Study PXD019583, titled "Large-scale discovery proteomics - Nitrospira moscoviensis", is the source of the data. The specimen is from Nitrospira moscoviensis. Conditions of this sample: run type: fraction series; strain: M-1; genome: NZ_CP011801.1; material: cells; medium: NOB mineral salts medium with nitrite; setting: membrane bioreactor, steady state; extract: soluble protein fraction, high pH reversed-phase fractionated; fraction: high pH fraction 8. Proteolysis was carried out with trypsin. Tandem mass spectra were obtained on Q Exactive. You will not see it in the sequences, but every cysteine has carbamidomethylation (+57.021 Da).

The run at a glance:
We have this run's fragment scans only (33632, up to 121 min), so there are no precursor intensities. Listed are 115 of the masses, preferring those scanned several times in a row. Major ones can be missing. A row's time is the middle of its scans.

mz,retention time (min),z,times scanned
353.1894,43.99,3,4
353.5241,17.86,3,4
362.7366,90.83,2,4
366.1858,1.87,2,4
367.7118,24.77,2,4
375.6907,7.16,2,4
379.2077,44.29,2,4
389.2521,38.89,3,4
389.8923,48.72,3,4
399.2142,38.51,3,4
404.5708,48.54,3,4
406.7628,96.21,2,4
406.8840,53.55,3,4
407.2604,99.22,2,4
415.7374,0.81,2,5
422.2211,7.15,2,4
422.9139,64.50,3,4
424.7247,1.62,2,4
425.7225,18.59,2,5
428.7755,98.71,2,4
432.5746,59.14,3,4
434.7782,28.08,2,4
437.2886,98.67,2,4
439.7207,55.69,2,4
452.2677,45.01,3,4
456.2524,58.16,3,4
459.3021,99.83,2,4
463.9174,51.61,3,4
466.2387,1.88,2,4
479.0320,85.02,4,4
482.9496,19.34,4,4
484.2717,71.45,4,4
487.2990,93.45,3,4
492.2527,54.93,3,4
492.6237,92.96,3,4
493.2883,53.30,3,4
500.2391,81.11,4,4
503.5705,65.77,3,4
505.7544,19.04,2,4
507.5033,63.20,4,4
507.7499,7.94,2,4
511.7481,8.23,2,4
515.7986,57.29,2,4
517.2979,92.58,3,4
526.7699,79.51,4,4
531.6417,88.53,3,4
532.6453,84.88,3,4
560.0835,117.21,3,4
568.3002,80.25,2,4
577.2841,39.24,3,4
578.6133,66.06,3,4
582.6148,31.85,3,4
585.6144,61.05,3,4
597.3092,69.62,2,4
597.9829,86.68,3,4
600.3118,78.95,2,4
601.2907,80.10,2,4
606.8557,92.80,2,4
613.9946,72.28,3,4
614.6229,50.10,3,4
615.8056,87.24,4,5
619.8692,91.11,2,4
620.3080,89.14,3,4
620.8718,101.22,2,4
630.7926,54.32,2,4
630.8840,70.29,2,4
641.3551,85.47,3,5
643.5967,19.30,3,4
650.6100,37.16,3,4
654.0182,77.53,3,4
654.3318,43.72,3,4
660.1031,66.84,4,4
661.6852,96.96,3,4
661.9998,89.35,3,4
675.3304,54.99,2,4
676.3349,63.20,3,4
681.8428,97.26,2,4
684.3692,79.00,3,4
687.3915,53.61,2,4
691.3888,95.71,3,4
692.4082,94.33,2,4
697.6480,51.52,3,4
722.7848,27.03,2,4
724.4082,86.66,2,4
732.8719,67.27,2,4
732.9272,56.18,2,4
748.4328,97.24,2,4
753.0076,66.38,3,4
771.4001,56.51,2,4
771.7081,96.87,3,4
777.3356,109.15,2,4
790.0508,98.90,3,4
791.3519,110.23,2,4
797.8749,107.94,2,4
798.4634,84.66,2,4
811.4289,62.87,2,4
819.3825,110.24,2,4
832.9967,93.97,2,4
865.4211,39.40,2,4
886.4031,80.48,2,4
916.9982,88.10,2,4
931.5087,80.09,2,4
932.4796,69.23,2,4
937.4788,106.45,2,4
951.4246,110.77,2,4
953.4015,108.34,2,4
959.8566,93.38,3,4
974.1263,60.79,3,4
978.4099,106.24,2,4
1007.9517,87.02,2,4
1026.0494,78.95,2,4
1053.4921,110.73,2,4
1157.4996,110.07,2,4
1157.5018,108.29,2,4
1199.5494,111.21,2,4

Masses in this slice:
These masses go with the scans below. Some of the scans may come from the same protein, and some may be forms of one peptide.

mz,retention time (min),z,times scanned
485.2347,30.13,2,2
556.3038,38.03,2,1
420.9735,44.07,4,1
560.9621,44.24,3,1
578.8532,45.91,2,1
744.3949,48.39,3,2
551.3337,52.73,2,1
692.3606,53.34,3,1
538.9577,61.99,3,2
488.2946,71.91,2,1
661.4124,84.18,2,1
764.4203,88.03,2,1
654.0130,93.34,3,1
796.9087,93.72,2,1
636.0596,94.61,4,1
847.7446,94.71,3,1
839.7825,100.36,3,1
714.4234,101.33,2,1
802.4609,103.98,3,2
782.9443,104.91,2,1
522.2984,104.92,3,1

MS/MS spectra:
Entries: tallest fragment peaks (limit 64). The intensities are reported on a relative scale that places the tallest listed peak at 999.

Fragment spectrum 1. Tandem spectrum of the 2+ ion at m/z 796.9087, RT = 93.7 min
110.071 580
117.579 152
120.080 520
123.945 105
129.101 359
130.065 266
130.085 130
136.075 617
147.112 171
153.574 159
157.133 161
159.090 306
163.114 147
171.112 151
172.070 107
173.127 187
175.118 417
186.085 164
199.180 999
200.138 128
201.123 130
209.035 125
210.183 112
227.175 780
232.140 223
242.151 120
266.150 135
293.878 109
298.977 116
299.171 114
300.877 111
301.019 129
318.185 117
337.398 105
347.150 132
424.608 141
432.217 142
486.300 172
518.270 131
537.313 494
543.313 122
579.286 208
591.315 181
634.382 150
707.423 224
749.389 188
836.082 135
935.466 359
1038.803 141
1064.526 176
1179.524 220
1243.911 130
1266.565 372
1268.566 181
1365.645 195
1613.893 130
Peptide call: LLVSDEWGLFAEGR picked at isotope +1
Confidence: high
Could also be: none
What each peak is: F immonium 120.080 | W immonium 159.090 | internal GL 171.112 | y1 175.118 | a2 199.180 | b2 227.175 | y2 232.140 | y4 432.217 | y5 579.286 | y7 749.389 | y8 935.466 | y10 1179.524 | y11 1266.565 | y12 1365.645

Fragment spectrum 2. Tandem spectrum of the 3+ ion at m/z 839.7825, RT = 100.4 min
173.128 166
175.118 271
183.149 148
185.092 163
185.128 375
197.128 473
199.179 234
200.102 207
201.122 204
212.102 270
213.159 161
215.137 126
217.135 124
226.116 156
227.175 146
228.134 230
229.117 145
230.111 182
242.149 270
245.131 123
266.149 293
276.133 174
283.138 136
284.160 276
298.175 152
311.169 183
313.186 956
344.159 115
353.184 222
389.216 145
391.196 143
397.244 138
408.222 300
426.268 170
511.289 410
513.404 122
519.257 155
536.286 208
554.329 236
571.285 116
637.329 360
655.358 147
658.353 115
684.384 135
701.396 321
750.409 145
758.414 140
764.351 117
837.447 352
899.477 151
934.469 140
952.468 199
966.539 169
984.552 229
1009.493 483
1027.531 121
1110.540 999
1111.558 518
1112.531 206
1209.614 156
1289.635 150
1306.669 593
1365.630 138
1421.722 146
Peptide call: LAQIQFPSVLNPVTGDSLTQNFK
Confidence: high
Could also be: none
What each peak is: internal VT-CO 173.128 | internal PS 185.092 | b2 185.128 | internal PV 197.128 | internal AQ 200.102 | internal VT 201.122 | internal NP 212.102 | internal VL 213.159 | internal LT 215.137 | internal LN 228.134 | internal TQ 230.111 | internal QI 242.149 | internal PSV-H2O 266.149 | internal QF 276.133 | internal PSV 284.160 | internal PVT 298.175 | internal NPV 311.169 | b3 313.186 | internal IQF 389.216 | y3-NH3 391.196 | internal PSVL 397.244 | y3 408.222 | b4 426.268 | internal PSVLN 511.289 | y4-NH3 519.257 | y4 536.286 | b5 554.329 | y5 637.329 | b6-NH3 684.384 | b6 701.396 | y6 750.409 | y7 837.447 | y8-H2O 934.469 | y8 952.468 | b9-H2O 966.539 | b9 984.552 | y9 1009.493 | y10 1110.540 | y11 1209.614 | y12-NH3 1289.635 | y12 1306.669

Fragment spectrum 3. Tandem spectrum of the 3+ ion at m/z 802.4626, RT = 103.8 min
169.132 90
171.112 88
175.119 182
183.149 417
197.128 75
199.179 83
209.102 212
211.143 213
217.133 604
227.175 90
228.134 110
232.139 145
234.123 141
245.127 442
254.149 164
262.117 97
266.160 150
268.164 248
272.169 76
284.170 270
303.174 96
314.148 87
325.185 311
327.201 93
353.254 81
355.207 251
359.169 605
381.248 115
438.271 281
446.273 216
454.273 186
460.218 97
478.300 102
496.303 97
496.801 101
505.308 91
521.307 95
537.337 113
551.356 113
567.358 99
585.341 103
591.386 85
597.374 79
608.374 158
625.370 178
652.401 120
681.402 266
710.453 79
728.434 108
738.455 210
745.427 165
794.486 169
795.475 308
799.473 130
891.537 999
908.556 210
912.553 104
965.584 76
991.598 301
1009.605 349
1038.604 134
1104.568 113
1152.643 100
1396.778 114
Peptide call: FPIGPILGITPFNFPLNLVAHK
Confidence: high
Could also be: none
What each peak is: internal IG 171.112 | internal PI-CO 183.149 | internal IL-CO 199.179 | internal AH 209.102 | internal PI 211.143 | a2 217.133 | internal IL 227.175 | internal LN 228.134 | internal FN-CO 234.123 | b2 245.127 | internal FN 262.117 | y2-H2O 266.160 | internal PIG 268.164 | y2 284.170 | internal PLN 325.185 | internal NLV 327.201 | y3 355.207 | internal PFN 359.169 | internal IGPI 381.248 | internal PLNL 438.271 | y8(2+) 446.273 | y4 454.273 | internal TPFN 460.218 | internal PIGPI 478.300 | internal PLNLV 537.337 | y5 567.358 | internal PIGPIL 591.386 | a6 597.374 | internal PLNLVA 608.374 | b6 625.370 | y6 681.402 | a7 710.453 | b7 738.455 | y7 794.486 | b8 795.475 | y8 891.537 | b9 908.556 | b10-H2O 991.598 | b10 1009.605 | y9 1038.604 | y10 1152.643 | y12 1396.778

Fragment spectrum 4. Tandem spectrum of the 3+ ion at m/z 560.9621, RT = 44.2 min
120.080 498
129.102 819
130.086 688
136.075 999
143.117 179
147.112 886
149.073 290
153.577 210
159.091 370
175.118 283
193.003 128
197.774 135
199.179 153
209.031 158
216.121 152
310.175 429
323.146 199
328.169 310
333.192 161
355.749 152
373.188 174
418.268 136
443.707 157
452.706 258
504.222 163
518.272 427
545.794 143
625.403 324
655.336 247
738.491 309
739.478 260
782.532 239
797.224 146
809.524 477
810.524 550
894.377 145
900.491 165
Peptide call: MQGPRPFLVHGQWK
Confidence: fairly high
Could also be: none
What each peak is: F immonium 120.080 | y1-H2O 129.102 | y1-NH3 130.086 | y1 147.112 | W immonium 159.091 | internal HGQ 323.146 | y5(2+) 328.169 | y2 333.192 | y4 518.272 | y5 655.336

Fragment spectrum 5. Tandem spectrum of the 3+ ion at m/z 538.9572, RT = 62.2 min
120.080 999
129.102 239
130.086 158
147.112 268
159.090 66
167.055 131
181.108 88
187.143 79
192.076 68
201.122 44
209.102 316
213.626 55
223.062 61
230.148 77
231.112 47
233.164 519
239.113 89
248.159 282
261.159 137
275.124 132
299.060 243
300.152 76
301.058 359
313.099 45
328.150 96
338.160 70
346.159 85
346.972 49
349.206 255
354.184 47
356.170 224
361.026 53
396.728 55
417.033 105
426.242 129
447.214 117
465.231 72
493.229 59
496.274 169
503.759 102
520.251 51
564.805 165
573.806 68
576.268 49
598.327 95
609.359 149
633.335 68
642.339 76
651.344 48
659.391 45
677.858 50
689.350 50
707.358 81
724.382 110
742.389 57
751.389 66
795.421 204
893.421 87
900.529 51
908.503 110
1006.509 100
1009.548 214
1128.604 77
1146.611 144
Peptide call: IFAHHTIADLFTTK
Confidence: high
Could also be: none
What each peak is: F immonium 120.080 | y1-H2O 129.102 | y1-NH3 130.086 | y1 147.112 | internal AH-CO 181.108 | internal AH 209.102 | y2-H2O 230.148 | a2 233.164 | internal HT 239.113 | y2 248.159 | b2 261.159 | internal HH 275.124 | internal IAD 300.152 | internal AHH 346.159 | y3 349.206 | b6(2+) 354.184 | internal FAH 356.170 | internal FAHH 493.229 | y4 496.274 | b9(2+) 503.759 | y10-H2O(2+) 564.805 | y10(2+) 573.806 | y5 609.359 | y11-H2O(2+) 633.335 | y11(2+) 642.339 | y12(2+) 677.858 | b6-H2O 689.350 | b6 707.358 | y6 724.382 | y13-H2O(2+) 742.389 | y13(2+) 751.389 | y7 795.421 | y8 908.503 | b9 1006.509 | y9 1009.548 | y10-H2O 1128.604 | y10 1146.611

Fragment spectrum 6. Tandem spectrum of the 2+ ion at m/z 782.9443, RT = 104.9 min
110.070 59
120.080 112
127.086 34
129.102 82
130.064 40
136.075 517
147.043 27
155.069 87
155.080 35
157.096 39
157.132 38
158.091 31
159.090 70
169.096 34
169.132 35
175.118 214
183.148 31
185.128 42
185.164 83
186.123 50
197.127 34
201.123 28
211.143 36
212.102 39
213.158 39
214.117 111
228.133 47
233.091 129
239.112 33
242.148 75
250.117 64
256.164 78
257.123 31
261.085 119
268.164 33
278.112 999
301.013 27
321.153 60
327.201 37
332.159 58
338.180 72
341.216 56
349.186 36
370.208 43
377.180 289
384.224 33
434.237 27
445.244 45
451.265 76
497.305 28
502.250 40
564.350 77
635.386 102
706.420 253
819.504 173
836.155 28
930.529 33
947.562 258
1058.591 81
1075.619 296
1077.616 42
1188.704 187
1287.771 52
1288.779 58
Peptide call: YNVLQQIAALLYR
Confidence: high
Could also be: none
What each peak is: Y immonium 136.075 | internal IA-CO 157.132 | y1-NH3 158.091 | y1 175.118 | internal IA 185.128 | internal VL-CO 185.164 | internal NV-CO 186.123 | internal VL 213.158 | internal NV 214.117 | internal LQ 242.148 | a2 250.117 | internal IAA 256.164 | internal QQ 257.123 | b2-NH3 261.085 | b2 278.112 | y2-NH3 321.153 | internal NVL 327.201 | y2 338.180 | internal VLQ 341.216 | a3 349.186 | internal LQQ 370.208 | b3 377.180 | internal QIAA 384.224 | y3-NH3 434.237 | y3 451.265 | y4 564.350 | y5 635.386 | y6 706.420 | y7 819.504 | y8-NH3 930.529 | y8 947.562 | y9-NH3 1058.591 | y9 1075.619 | y10 1188.704 | y11 1287.771 | y11 13C 1288.779

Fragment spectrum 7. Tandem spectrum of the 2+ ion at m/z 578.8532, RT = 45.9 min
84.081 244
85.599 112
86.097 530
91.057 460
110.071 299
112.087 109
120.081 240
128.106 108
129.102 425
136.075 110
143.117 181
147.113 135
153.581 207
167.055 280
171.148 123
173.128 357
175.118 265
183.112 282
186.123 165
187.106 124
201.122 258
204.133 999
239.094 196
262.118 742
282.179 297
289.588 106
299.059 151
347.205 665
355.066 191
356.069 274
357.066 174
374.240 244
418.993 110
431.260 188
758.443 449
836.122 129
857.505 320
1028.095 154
Peptide call: VTVVSANVIVR
Confidence: fairly high
Could also be: none
What each peak is: L/I immonium 86.097 | R-NH3 immonium 112.087 | a2 173.128 | y1 175.118 | b2-H2O 183.112 | b2 201.122 | b3-H2O 282.179 | y7 758.443 | y8 857.505

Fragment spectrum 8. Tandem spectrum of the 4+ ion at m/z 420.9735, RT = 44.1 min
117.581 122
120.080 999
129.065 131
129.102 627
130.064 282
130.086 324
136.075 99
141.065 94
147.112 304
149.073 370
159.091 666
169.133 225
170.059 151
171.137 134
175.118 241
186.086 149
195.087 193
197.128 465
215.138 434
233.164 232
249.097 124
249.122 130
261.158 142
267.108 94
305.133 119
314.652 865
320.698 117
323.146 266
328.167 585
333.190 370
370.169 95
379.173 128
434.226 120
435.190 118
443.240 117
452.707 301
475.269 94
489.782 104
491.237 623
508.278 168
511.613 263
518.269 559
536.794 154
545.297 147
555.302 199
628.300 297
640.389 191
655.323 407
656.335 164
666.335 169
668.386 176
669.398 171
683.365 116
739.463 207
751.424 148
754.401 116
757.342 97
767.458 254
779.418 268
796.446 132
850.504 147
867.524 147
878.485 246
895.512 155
The same neutral mass as scan 4, in a different charge state and at about the same time. Shared peaks include scan 4's y1, y2, y4, y5 and y5(2+).
Peptide call: MQGPRPFLVHGQWK
Confidence: fairly high
Could also be: none
What each peak is: F immonium 120.080 | y1-H2O 129.102 | y1-NH3 130.086 | y1 147.112 | W immonium 159.091 | internal HGQ 323.146 | y5(2+) 328.167 | y2 333.190 | y3-H2O 443.240 | y4 518.269 | y5 655.323 | b12-NH3(2+) 666.335 | y6 754.401

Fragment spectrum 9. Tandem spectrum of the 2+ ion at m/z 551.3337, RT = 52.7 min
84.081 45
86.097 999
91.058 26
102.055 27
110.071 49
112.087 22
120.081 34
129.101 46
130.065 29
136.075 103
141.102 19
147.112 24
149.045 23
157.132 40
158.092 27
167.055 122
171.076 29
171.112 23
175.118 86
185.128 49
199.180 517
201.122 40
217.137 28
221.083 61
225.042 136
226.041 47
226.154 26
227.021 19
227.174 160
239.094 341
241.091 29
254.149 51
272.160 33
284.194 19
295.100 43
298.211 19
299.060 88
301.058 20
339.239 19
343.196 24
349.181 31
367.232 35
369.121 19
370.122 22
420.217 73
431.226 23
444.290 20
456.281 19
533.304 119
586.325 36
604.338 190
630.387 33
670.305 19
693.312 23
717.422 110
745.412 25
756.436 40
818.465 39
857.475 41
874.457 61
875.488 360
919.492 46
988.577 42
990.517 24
Peptide call: LLGTLALASSR
Confidence: high
Could also be: none
What each peak is: L/I immonium 86.097 | R-NH3 immonium 112.087 | internal LA-CO 157.132 | y1-NH3 158.092 | internal LG 171.112 | y1 175.118 | internal LA 185.128 | a2 199.180 | b2 227.174 | internal LGT-H2O 254.149 | internal LGT 272.160 | b3 284.194 | internal LAL 298.211 | internal GTLA 343.196 | y3 349.181 | b4-H2O 367.232 | y4 420.217 | y5 533.304 | y6-H2O 586.325 | y6 604.338 | y7 717.422 | y8 818.465 | y9-H2O 857.475 | y9 875.488 | y10 988.577

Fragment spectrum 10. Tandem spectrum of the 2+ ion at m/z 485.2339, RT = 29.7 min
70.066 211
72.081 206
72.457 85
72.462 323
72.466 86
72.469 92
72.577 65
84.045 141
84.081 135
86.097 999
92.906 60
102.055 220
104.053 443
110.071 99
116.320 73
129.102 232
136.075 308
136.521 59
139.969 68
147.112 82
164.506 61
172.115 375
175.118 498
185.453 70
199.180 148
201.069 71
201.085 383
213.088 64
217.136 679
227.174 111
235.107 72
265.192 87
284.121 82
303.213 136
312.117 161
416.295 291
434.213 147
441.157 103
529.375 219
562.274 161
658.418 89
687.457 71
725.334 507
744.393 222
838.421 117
Peptide call: MLYQCVR
Confidence: high
Could also be: none
What each peak is: V immonium 72.081 | Q-NH3 immonium 84.045 | L/I immonium 86.097 | M immonium 104.053 | Y immonium 136.075 | y1 175.118 | a2 217.136 | y3 434.213 | y4 562.274 | y5 725.334 | y6 838.421

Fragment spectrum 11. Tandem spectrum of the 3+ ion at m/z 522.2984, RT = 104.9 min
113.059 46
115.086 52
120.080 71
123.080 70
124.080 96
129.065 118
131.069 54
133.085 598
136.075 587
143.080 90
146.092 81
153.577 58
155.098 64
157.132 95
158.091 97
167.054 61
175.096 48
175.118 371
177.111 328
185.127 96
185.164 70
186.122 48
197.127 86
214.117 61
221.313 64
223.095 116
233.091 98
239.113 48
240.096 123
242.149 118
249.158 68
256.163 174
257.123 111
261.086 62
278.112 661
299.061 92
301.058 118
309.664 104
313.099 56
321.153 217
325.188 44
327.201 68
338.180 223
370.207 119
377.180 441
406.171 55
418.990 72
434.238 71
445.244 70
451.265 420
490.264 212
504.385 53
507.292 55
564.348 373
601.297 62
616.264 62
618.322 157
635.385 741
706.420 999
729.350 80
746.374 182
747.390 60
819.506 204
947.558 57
Same neutral mass as scan 6, in a different charge state and at about the same time. Shared peaks include that scan's y1, y2, y3, y4, y5, y6, y7 and y8.
Peptide call: YNVLQQIAALLYR
Confidence: high
Could also be: none
What each peak is: internal AA-CO 115.086 | Y immonium 136.075 | internal AA 143.080 | internal IA-CO 157.132 | y1-NH3 158.091 | y1 175.118 | internal IA 185.127 | internal NV-CO 186.122 | internal NV 214.117 | internal LQ 242.149 | internal IAA 256.163 | internal QQ 257.123 | b2-NH3 261.086 | b2 278.112 | y2-NH3 321.153 | internal NVL 327.201 | y2 338.180 | internal LQQ 370.207 | b3 377.180 | y3-NH3 434.238 | y3 451.265 | b4 490.264 | y4 564.348 | b5-NH3 601.297 | b5 618.322 | y5 635.385 | y6 706.420 | b6-NH3 729.350 | b6 746.374 | y7 819.506 | y8 947.558

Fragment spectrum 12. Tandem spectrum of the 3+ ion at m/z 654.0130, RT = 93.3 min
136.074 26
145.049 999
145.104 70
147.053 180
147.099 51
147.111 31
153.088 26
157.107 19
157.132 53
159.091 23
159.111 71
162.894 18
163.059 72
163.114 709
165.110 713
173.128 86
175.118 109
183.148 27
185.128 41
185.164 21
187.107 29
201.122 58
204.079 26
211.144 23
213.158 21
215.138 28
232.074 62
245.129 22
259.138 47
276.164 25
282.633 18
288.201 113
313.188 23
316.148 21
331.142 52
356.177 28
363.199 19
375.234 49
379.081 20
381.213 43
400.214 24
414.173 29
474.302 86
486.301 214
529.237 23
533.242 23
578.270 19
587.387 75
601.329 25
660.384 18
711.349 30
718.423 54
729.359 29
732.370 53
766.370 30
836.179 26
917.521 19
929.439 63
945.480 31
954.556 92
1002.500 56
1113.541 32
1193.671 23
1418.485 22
Peptide call: IASELHDYLAQMLVVTR picked at isotope +1
Confidence: fairly high
Could also be: none
What each peak is: Y immonium 136.074 | y1-H2O 157.107 | a2 157.132 | y1 175.118 | b2 185.128 | y2-NH3 259.138 | y2 276.164 | y3 375.234 | y4 474.302 | y5 587.387 | y6 718.423 | b7 766.370 | y8 917.521 | b8 929.439 | b10 1113.541 | y10 1193.671

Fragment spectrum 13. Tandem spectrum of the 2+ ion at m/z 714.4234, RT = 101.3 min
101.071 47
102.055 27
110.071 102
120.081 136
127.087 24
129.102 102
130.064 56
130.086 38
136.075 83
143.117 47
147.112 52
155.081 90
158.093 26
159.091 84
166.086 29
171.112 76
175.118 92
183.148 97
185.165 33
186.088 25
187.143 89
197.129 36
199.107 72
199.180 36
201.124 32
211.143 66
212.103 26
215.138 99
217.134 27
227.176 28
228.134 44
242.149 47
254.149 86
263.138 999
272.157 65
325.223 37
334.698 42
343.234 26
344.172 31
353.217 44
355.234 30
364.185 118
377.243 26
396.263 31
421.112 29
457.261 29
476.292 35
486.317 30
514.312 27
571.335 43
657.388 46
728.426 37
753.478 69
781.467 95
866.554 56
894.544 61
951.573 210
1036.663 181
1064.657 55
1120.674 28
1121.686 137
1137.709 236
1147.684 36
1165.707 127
Peptide call: RFPIGPILGITPF
Confidence: high
Could also be: none
What each peak is: F immonium 120.081 | internal GP-CO 127.087 | internal IG-CO 143.117 | internal GP 155.081 | y1 166.086 | internal IG 171.112 | internal PI-CO 183.148 | internal IT-CO 187.143 | internal IT-H2O 197.129 | internal TP 199.107 | internal IL-CO 199.180 | internal PI 211.143 | internal IT 215.138 | internal IL 227.176 | internal GIT-H2O 254.149 | y2 263.138 | internal GIT 272.157 | b6(2+) 334.698 | y3 364.185 | b9(2+) 476.292 | a4 486.317 | b4 514.312 | b5 571.335 | a7 753.478 | b7 781.467 | a8 866.554 | b8 894.544 | b9 951.573 | a10 1036.663 | b10 1064.657 | a11 1137.709 | b11-H2O 1147.684 | b11 1165.707

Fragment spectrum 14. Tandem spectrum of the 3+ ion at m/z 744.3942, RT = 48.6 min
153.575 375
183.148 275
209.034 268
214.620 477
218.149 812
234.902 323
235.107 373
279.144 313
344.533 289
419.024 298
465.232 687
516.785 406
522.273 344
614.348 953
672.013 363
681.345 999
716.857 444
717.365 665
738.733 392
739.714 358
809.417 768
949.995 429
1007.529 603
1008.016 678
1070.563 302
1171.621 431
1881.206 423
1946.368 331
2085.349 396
Peptide call: RRDEFAATITAEAGKPIADAK
Confidence: fairly high
Could also be: none
What each peak is: b3(2+) 214.620 | y2 218.149 | b4(2+) 279.144 | b8-H2O(2+) 465.232 | b9-NH3(2+) 522.273 | y6 614.348 | b12(2+) 681.345 | b13(2+) 716.857 | b13(2+) 13C 717.365 | precursor-NH3(3+) 738.733 | b15(2+) 809.417 | b18(2+) 949.995 | b19(2+) 1007.529 | y12 1171.621

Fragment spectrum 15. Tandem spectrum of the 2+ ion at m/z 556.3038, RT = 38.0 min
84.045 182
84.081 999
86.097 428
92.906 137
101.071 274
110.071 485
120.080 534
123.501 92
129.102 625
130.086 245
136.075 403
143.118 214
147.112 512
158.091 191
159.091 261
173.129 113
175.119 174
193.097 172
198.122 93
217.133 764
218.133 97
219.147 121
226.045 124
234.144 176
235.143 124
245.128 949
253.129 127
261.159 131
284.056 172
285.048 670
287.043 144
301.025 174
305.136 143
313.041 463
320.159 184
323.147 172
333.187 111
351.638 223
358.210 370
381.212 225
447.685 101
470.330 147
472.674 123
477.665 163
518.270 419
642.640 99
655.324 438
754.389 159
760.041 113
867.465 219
Relative to scan 4, the neutral mass is about 569.27 Da lighter. Shared peaks include scan 4's y1, y2, y4 and y5.
Peptide call: PFLVHGQWK
Confidence: high
Could also be: none
What each peak is: Q-NH3 immonium 84.045 | K-NH3 immonium 84.081 | L/I immonium 86.097 | Q immonium 101.071 | H immonium 110.071 | F immonium 120.080 | y1-H2O 129.102 | y1-NH3 130.086 | y1 147.112 | W immonium 159.091 | a2 217.133 | b2 245.128 | internal FL 261.159 | y2 333.187 | b3 358.210 | b7-H2O(2+) 381.212 | y4 518.270 | y5 655.324 | y6 754.389 | y7 867.465

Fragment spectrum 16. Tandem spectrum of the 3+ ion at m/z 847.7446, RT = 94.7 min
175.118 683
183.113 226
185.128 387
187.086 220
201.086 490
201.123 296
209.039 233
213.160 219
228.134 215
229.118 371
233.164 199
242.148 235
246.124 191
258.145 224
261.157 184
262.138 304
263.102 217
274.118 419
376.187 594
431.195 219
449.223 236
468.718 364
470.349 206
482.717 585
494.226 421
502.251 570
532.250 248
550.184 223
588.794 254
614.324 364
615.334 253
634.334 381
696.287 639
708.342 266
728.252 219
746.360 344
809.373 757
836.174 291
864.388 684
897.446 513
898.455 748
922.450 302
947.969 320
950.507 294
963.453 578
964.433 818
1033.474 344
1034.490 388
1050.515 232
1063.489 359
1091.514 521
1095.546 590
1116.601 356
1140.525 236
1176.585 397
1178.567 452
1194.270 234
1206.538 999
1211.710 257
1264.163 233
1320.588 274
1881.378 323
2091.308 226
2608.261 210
Peptide call: AEFDLHNHVLWQQLLSDTMDK picked at isotope +1
Confidence: high
Could also be: none
What each peak is: b2 201.086 | y2 262.138 | internal FDL 376.187 | b8(2+) 482.717 | y4 494.226 | internal LHNH 502.251 | b9(2+) 532.250 | b10(2+) 588.794 | y6 696.287 | y7 809.373 | y8 922.450 | b8 964.433 | y9-NH3 1033.474 | y9 1050.515 | b9 1063.489 | b10 1176.585 | y10 1178.567

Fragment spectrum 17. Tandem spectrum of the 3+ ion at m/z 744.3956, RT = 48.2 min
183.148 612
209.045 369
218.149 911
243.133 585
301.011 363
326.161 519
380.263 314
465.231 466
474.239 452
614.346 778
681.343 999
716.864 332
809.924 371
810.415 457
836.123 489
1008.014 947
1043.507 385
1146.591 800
The same precursor as scan 14 and at about the same time. Recurring here: scan 14's b12(2+), b13(2+), y2 and y6.
Peptide call: RRDEFAATITAEAGKPIADAK
Confidence: fairly high
Could also be: none
What each peak is: y2 218.149 | b8-H2O(2+) 465.231 | b8(2+) 474.239 | y6 614.346 | b12(2+) 681.343 | b13(2+) 716.864 | b9-NH3 1043.507

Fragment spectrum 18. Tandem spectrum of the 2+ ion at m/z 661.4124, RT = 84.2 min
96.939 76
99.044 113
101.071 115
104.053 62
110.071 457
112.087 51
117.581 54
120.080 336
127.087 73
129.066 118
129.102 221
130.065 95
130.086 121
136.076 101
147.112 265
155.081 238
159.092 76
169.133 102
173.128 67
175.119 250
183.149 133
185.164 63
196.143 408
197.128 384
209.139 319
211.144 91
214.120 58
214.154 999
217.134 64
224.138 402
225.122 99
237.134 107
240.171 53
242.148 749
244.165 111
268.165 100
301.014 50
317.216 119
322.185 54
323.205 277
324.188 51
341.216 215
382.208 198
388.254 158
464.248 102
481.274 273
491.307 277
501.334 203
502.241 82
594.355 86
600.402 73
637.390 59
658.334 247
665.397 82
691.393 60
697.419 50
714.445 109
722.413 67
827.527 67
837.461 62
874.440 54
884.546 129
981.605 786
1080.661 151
Peptide call: QIVPGLNVLAGLK
Confidence: high
Could also be: none
What each peak is: a1 101.071 | internal PG-CO 127.087 | internal AG 129.066 | y1-H2O 129.102 | y1-NH3 130.086 | y1 147.112 | internal PG 155.081 | internal VP-CO 169.133 | internal VP 197.128 | a2 214.154 | b2-H2O 224.138 | b2-NH3 225.122 | b2 242.148 | internal PGL 268.165 | y3 317.216 | b3-H2O 323.205 | b3-NH3 324.188 | b3 341.216 | internal PGLN 382.208 | y4 388.254 | internal PGLNV 481.274 | y10(2+) 491.307 | y5 501.334 | internal PGLNVL 594.355 | y6 600.402 | y7-NH3 697.419 | y7 714.445 | b7 722.413 | y8 827.527 | y9 884.546 | y10 981.605 | y11 1080.661

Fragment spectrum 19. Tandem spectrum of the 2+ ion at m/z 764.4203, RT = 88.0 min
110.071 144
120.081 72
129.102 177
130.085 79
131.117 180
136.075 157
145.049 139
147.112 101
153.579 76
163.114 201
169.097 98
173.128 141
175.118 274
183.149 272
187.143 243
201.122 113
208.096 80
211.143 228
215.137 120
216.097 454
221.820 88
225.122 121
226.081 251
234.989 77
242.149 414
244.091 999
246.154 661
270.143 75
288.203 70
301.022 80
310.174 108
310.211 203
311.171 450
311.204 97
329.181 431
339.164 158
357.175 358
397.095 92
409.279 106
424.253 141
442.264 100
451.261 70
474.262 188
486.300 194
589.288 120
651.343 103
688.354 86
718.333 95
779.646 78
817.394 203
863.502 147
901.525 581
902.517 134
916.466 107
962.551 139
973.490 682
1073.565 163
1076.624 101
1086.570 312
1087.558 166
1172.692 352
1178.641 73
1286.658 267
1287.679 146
Peptide call: IQSLIGVVEDIDAR
Confidence: high
Could also be: none
What each peak is: y1 175.118 | b2-NH3 225.122 | b2 242.149 | y2 246.154 | b3-H2O 311.171 | b3 329.181 | b4-H2O 424.253 | b4 442.264 | y4 474.262 | y5 589.288 | y6 718.333 | y7 817.394 | y8 916.466 | y9 973.490 | y10 1086.570

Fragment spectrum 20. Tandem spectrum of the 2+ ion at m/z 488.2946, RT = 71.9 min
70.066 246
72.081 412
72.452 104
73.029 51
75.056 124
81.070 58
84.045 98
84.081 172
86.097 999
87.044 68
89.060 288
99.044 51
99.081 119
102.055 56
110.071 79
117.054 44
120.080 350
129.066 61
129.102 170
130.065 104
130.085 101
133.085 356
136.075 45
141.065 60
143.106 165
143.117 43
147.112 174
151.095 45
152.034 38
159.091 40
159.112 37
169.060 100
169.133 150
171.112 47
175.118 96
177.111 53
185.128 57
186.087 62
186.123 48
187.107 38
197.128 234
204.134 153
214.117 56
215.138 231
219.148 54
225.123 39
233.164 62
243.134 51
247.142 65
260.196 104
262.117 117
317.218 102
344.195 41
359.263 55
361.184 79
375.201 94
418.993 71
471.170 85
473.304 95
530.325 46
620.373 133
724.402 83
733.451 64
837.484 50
Peptide call: ELLFNVLK
Confidence: high
Could also be: none
What each peak is: V immonium 72.081 | E-H2O immonium 84.045 | K-NH3 immonium 84.081 | L/I immonium 86.097 | a1 102.055 | F immonium 120.080 | y1-H2O 129.102 | y1-NH3 130.085 | y1 147.112 | a2 215.138 | b2-H2O 225.123 | b2 243.134 | y2 260.196 | y3 359.263 | internal FNV 361.184 | internal LFN 375.201 | y4 473.304 | y5 620.373 | y6 733.451

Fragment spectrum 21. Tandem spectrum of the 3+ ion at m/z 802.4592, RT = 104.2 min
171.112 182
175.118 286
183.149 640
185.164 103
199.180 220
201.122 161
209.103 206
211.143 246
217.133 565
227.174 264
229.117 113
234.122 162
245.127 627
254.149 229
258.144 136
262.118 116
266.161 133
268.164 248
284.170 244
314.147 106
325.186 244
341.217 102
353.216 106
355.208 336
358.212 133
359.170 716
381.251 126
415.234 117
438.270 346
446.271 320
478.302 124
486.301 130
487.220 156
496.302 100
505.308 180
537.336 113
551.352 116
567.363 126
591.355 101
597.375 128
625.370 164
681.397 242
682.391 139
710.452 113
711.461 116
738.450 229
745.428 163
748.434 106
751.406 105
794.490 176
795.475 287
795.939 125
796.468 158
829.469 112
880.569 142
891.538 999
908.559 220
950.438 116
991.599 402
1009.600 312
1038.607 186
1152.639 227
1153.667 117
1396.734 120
The same precursor as scan 3 and at about the same time. Shared peaks include that scan's y3, y5, y6, y7, y8, y8(2+), y9 and y10.
Peptide call: FPIGPILGITPFNFPLNLVAHK
Confidence: fairly high
Could also be: PFIGPILGITPFNFPLNLVAHK, very low
What each peak is, taking the likeliest candidate: internal IG 171.112 | internal PI-CO 183.149 | internal IL-CO 199.180 | internal AH 209.103 | internal PI 211.143 | a2 217.133 | internal IL 227.174 | internal FN-CO 234.122 | b2 245.127 | internal FN 262.118 | y2-H2O 266.161 | internal PIG 268.164 | y2 284.170 | internal PLN 325.186 | internal LNL 341.217 | y3 355.208 | b3 358.212 | internal PFN 359.170 | internal IGPI 381.251 | b4 415.234 | internal PLNL 438.270 | y8(2+) 446.271 | internal PIGPI 478.302 | internal PLNLV 537.336 | y5 567.363 | a6 597.375 | b6 625.370 | y6 681.397 | b7 738.450 | y7 794.490 | b8 795.475 | precursor-H2O(3+) 796.468 | a9 880.569 | y8 891.538 | b9 908.559 | b10-H2O 991.599 | b10 1009.600 | y9 1038.607 | y10 1152.639

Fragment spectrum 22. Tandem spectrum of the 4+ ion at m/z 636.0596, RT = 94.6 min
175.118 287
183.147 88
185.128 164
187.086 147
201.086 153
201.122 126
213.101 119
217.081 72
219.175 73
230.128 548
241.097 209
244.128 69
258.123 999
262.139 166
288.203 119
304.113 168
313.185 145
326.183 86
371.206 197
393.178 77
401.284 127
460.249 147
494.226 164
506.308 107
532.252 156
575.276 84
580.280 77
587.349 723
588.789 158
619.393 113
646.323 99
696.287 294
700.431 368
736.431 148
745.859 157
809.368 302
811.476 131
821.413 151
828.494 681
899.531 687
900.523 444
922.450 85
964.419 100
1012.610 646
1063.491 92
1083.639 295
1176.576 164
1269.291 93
Peptide call: AEFDLHNHVLWQQLLSDTMDK picked at isotope +1
Confidence: high
Could also be: none
What each peak is: b2 201.086 | y2-H2O 244.128 | y2 262.139 | internal SDT 304.113 | y3 393.178 | y4 494.226 | b9(2+) 532.252 | b10-NH3(2+) 580.280 | b10(2+) 588.789 | y6 696.287 | b12(2+) 745.859 | y7 809.368 | y8 922.450 | b8 964.419 | b9 1063.491 | b10 1176.576

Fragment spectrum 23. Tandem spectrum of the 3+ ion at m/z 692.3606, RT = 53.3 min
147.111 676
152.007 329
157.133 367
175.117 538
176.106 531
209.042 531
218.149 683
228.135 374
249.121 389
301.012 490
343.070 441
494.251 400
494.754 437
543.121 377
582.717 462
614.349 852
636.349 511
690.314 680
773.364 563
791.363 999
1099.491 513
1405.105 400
Peptide call: RDEFAATITAEAGKPIADAK
Confidence: fairly high
Could also be: none
What each peak is: y1 147.111 | y2 218.149 | b9-H2O(2+) 494.251 | b9-H2O(2+) 13C 494.754 | y6 614.349 | b6 690.314 | b7-H2O 773.364 | b7 791.363

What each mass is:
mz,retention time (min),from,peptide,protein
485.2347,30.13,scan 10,MLYQCVR,Histidine kinase (A0A0K2GDE2)
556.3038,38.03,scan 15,PFLVHGQWK,NAD-dependent aldehyde dehydrogenase (A0A0K2GIB6)
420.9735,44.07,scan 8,MQGPRPFLVHGQWK,NAD-dependent aldehyde dehydrogenase (A0A0K2GIB6)
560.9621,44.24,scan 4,MQGPRPFLVHGQWK,NAD-dependent aldehyde dehydrogenase (A0A0K2GIB6)
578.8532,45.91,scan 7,VTVVSANVIVR,Uncharacterized protein (A0A0K2GJN6)
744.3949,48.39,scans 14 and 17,RRDEFAATITAEAGKPIADAK,NAD-dependent aldehyde dehydrogenase (A0A0K2GIB6)
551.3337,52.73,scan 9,LLGTLALASSR,Histidine kinase (A0A0K2GDE2)
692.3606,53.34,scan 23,RDEFAATITAEAGKPIADAK,NAD-dependent aldehyde dehydrogenase (A0A0K2GIB6)
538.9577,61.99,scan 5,IFAHHTIADLFTTK,NAD-dependent aldehyde dehydrogenase (A0A0K2GIB6)
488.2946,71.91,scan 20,ELLFNVLK,Histidine kinase (A0A0K2GDE2)
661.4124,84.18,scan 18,QIVPGLNVLAGLK,Uncharacterized protein (A0A0K2GJN6)
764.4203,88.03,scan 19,IQSLIGVVEDIDAR,Histidine kinase (A0A0K2GDE2)
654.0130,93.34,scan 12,IASELHDYLAQMLVVTR picked at isotope +1,Histidine kinase (A0A0K2GDE2)
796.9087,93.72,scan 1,LLVSDEWGLFAEGR picked at isotope +1,Uncharacterized protein (A0A0K2GJN6)
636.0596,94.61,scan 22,AEFDLHNHVLWQQLLSDTMDK picked at isotope +1,Histidine kinase (A0A0K2GDE2)
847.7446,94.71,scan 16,AEFDLHNHVLWQQLLSDTMDK picked at isotope +1,Histidine kinase (A0A0K2GDE2)
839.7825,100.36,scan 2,LAQIQFPSVLNPVTGDSLTQNFK,Uncharacterized protein (A0A0K2GJN6)
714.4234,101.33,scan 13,RFPIGPILGITPF,NAD-dependent aldehyde dehydrogenase (A0A0K2GIB6)
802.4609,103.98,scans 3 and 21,FPIGPILGITPFNFPLNLVAHK,NAD-dependent aldehyde dehydrogenase (A0A0K2GIB6)
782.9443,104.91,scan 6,YNVLQQIAALLYR,NAD-dependent aldehyde dehydrogenase (A0A0K2GIB6)
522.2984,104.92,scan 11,YNVLQQIAALLYR,NAD-dependent aldehyde dehydrogenase (A0A0K2GIB6)

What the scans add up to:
- Scans 1, 2, 7 and 18: 4 peptides of Uncharacterized protein (NITMOv2_4800, A0A0K2GJN6). These scans cover residues 56-78, 166-176 and 206-232 of its 264 residues.
- Scans 3, 4, 5, 6, 8, 11, 13, 14, 15, 17, 21 and 23: 8 peptides of NAD-dependent aldehyde dehydrogenase (NITMOv2_4299, A0A0K2GIB6). These scans cover residues 1-14, 65-98, 140-162 and 288-301 of its 480 residues.
- Scans 9, 10, 12, 16, 19, 20 and 22: 6 peptides of Histidine kinase (NITMOv2_2557, A0A0K2GDE2). These scans cover residues 246-259, 262-282, 392-402, 613-629 and 715-729 of its 972 residues.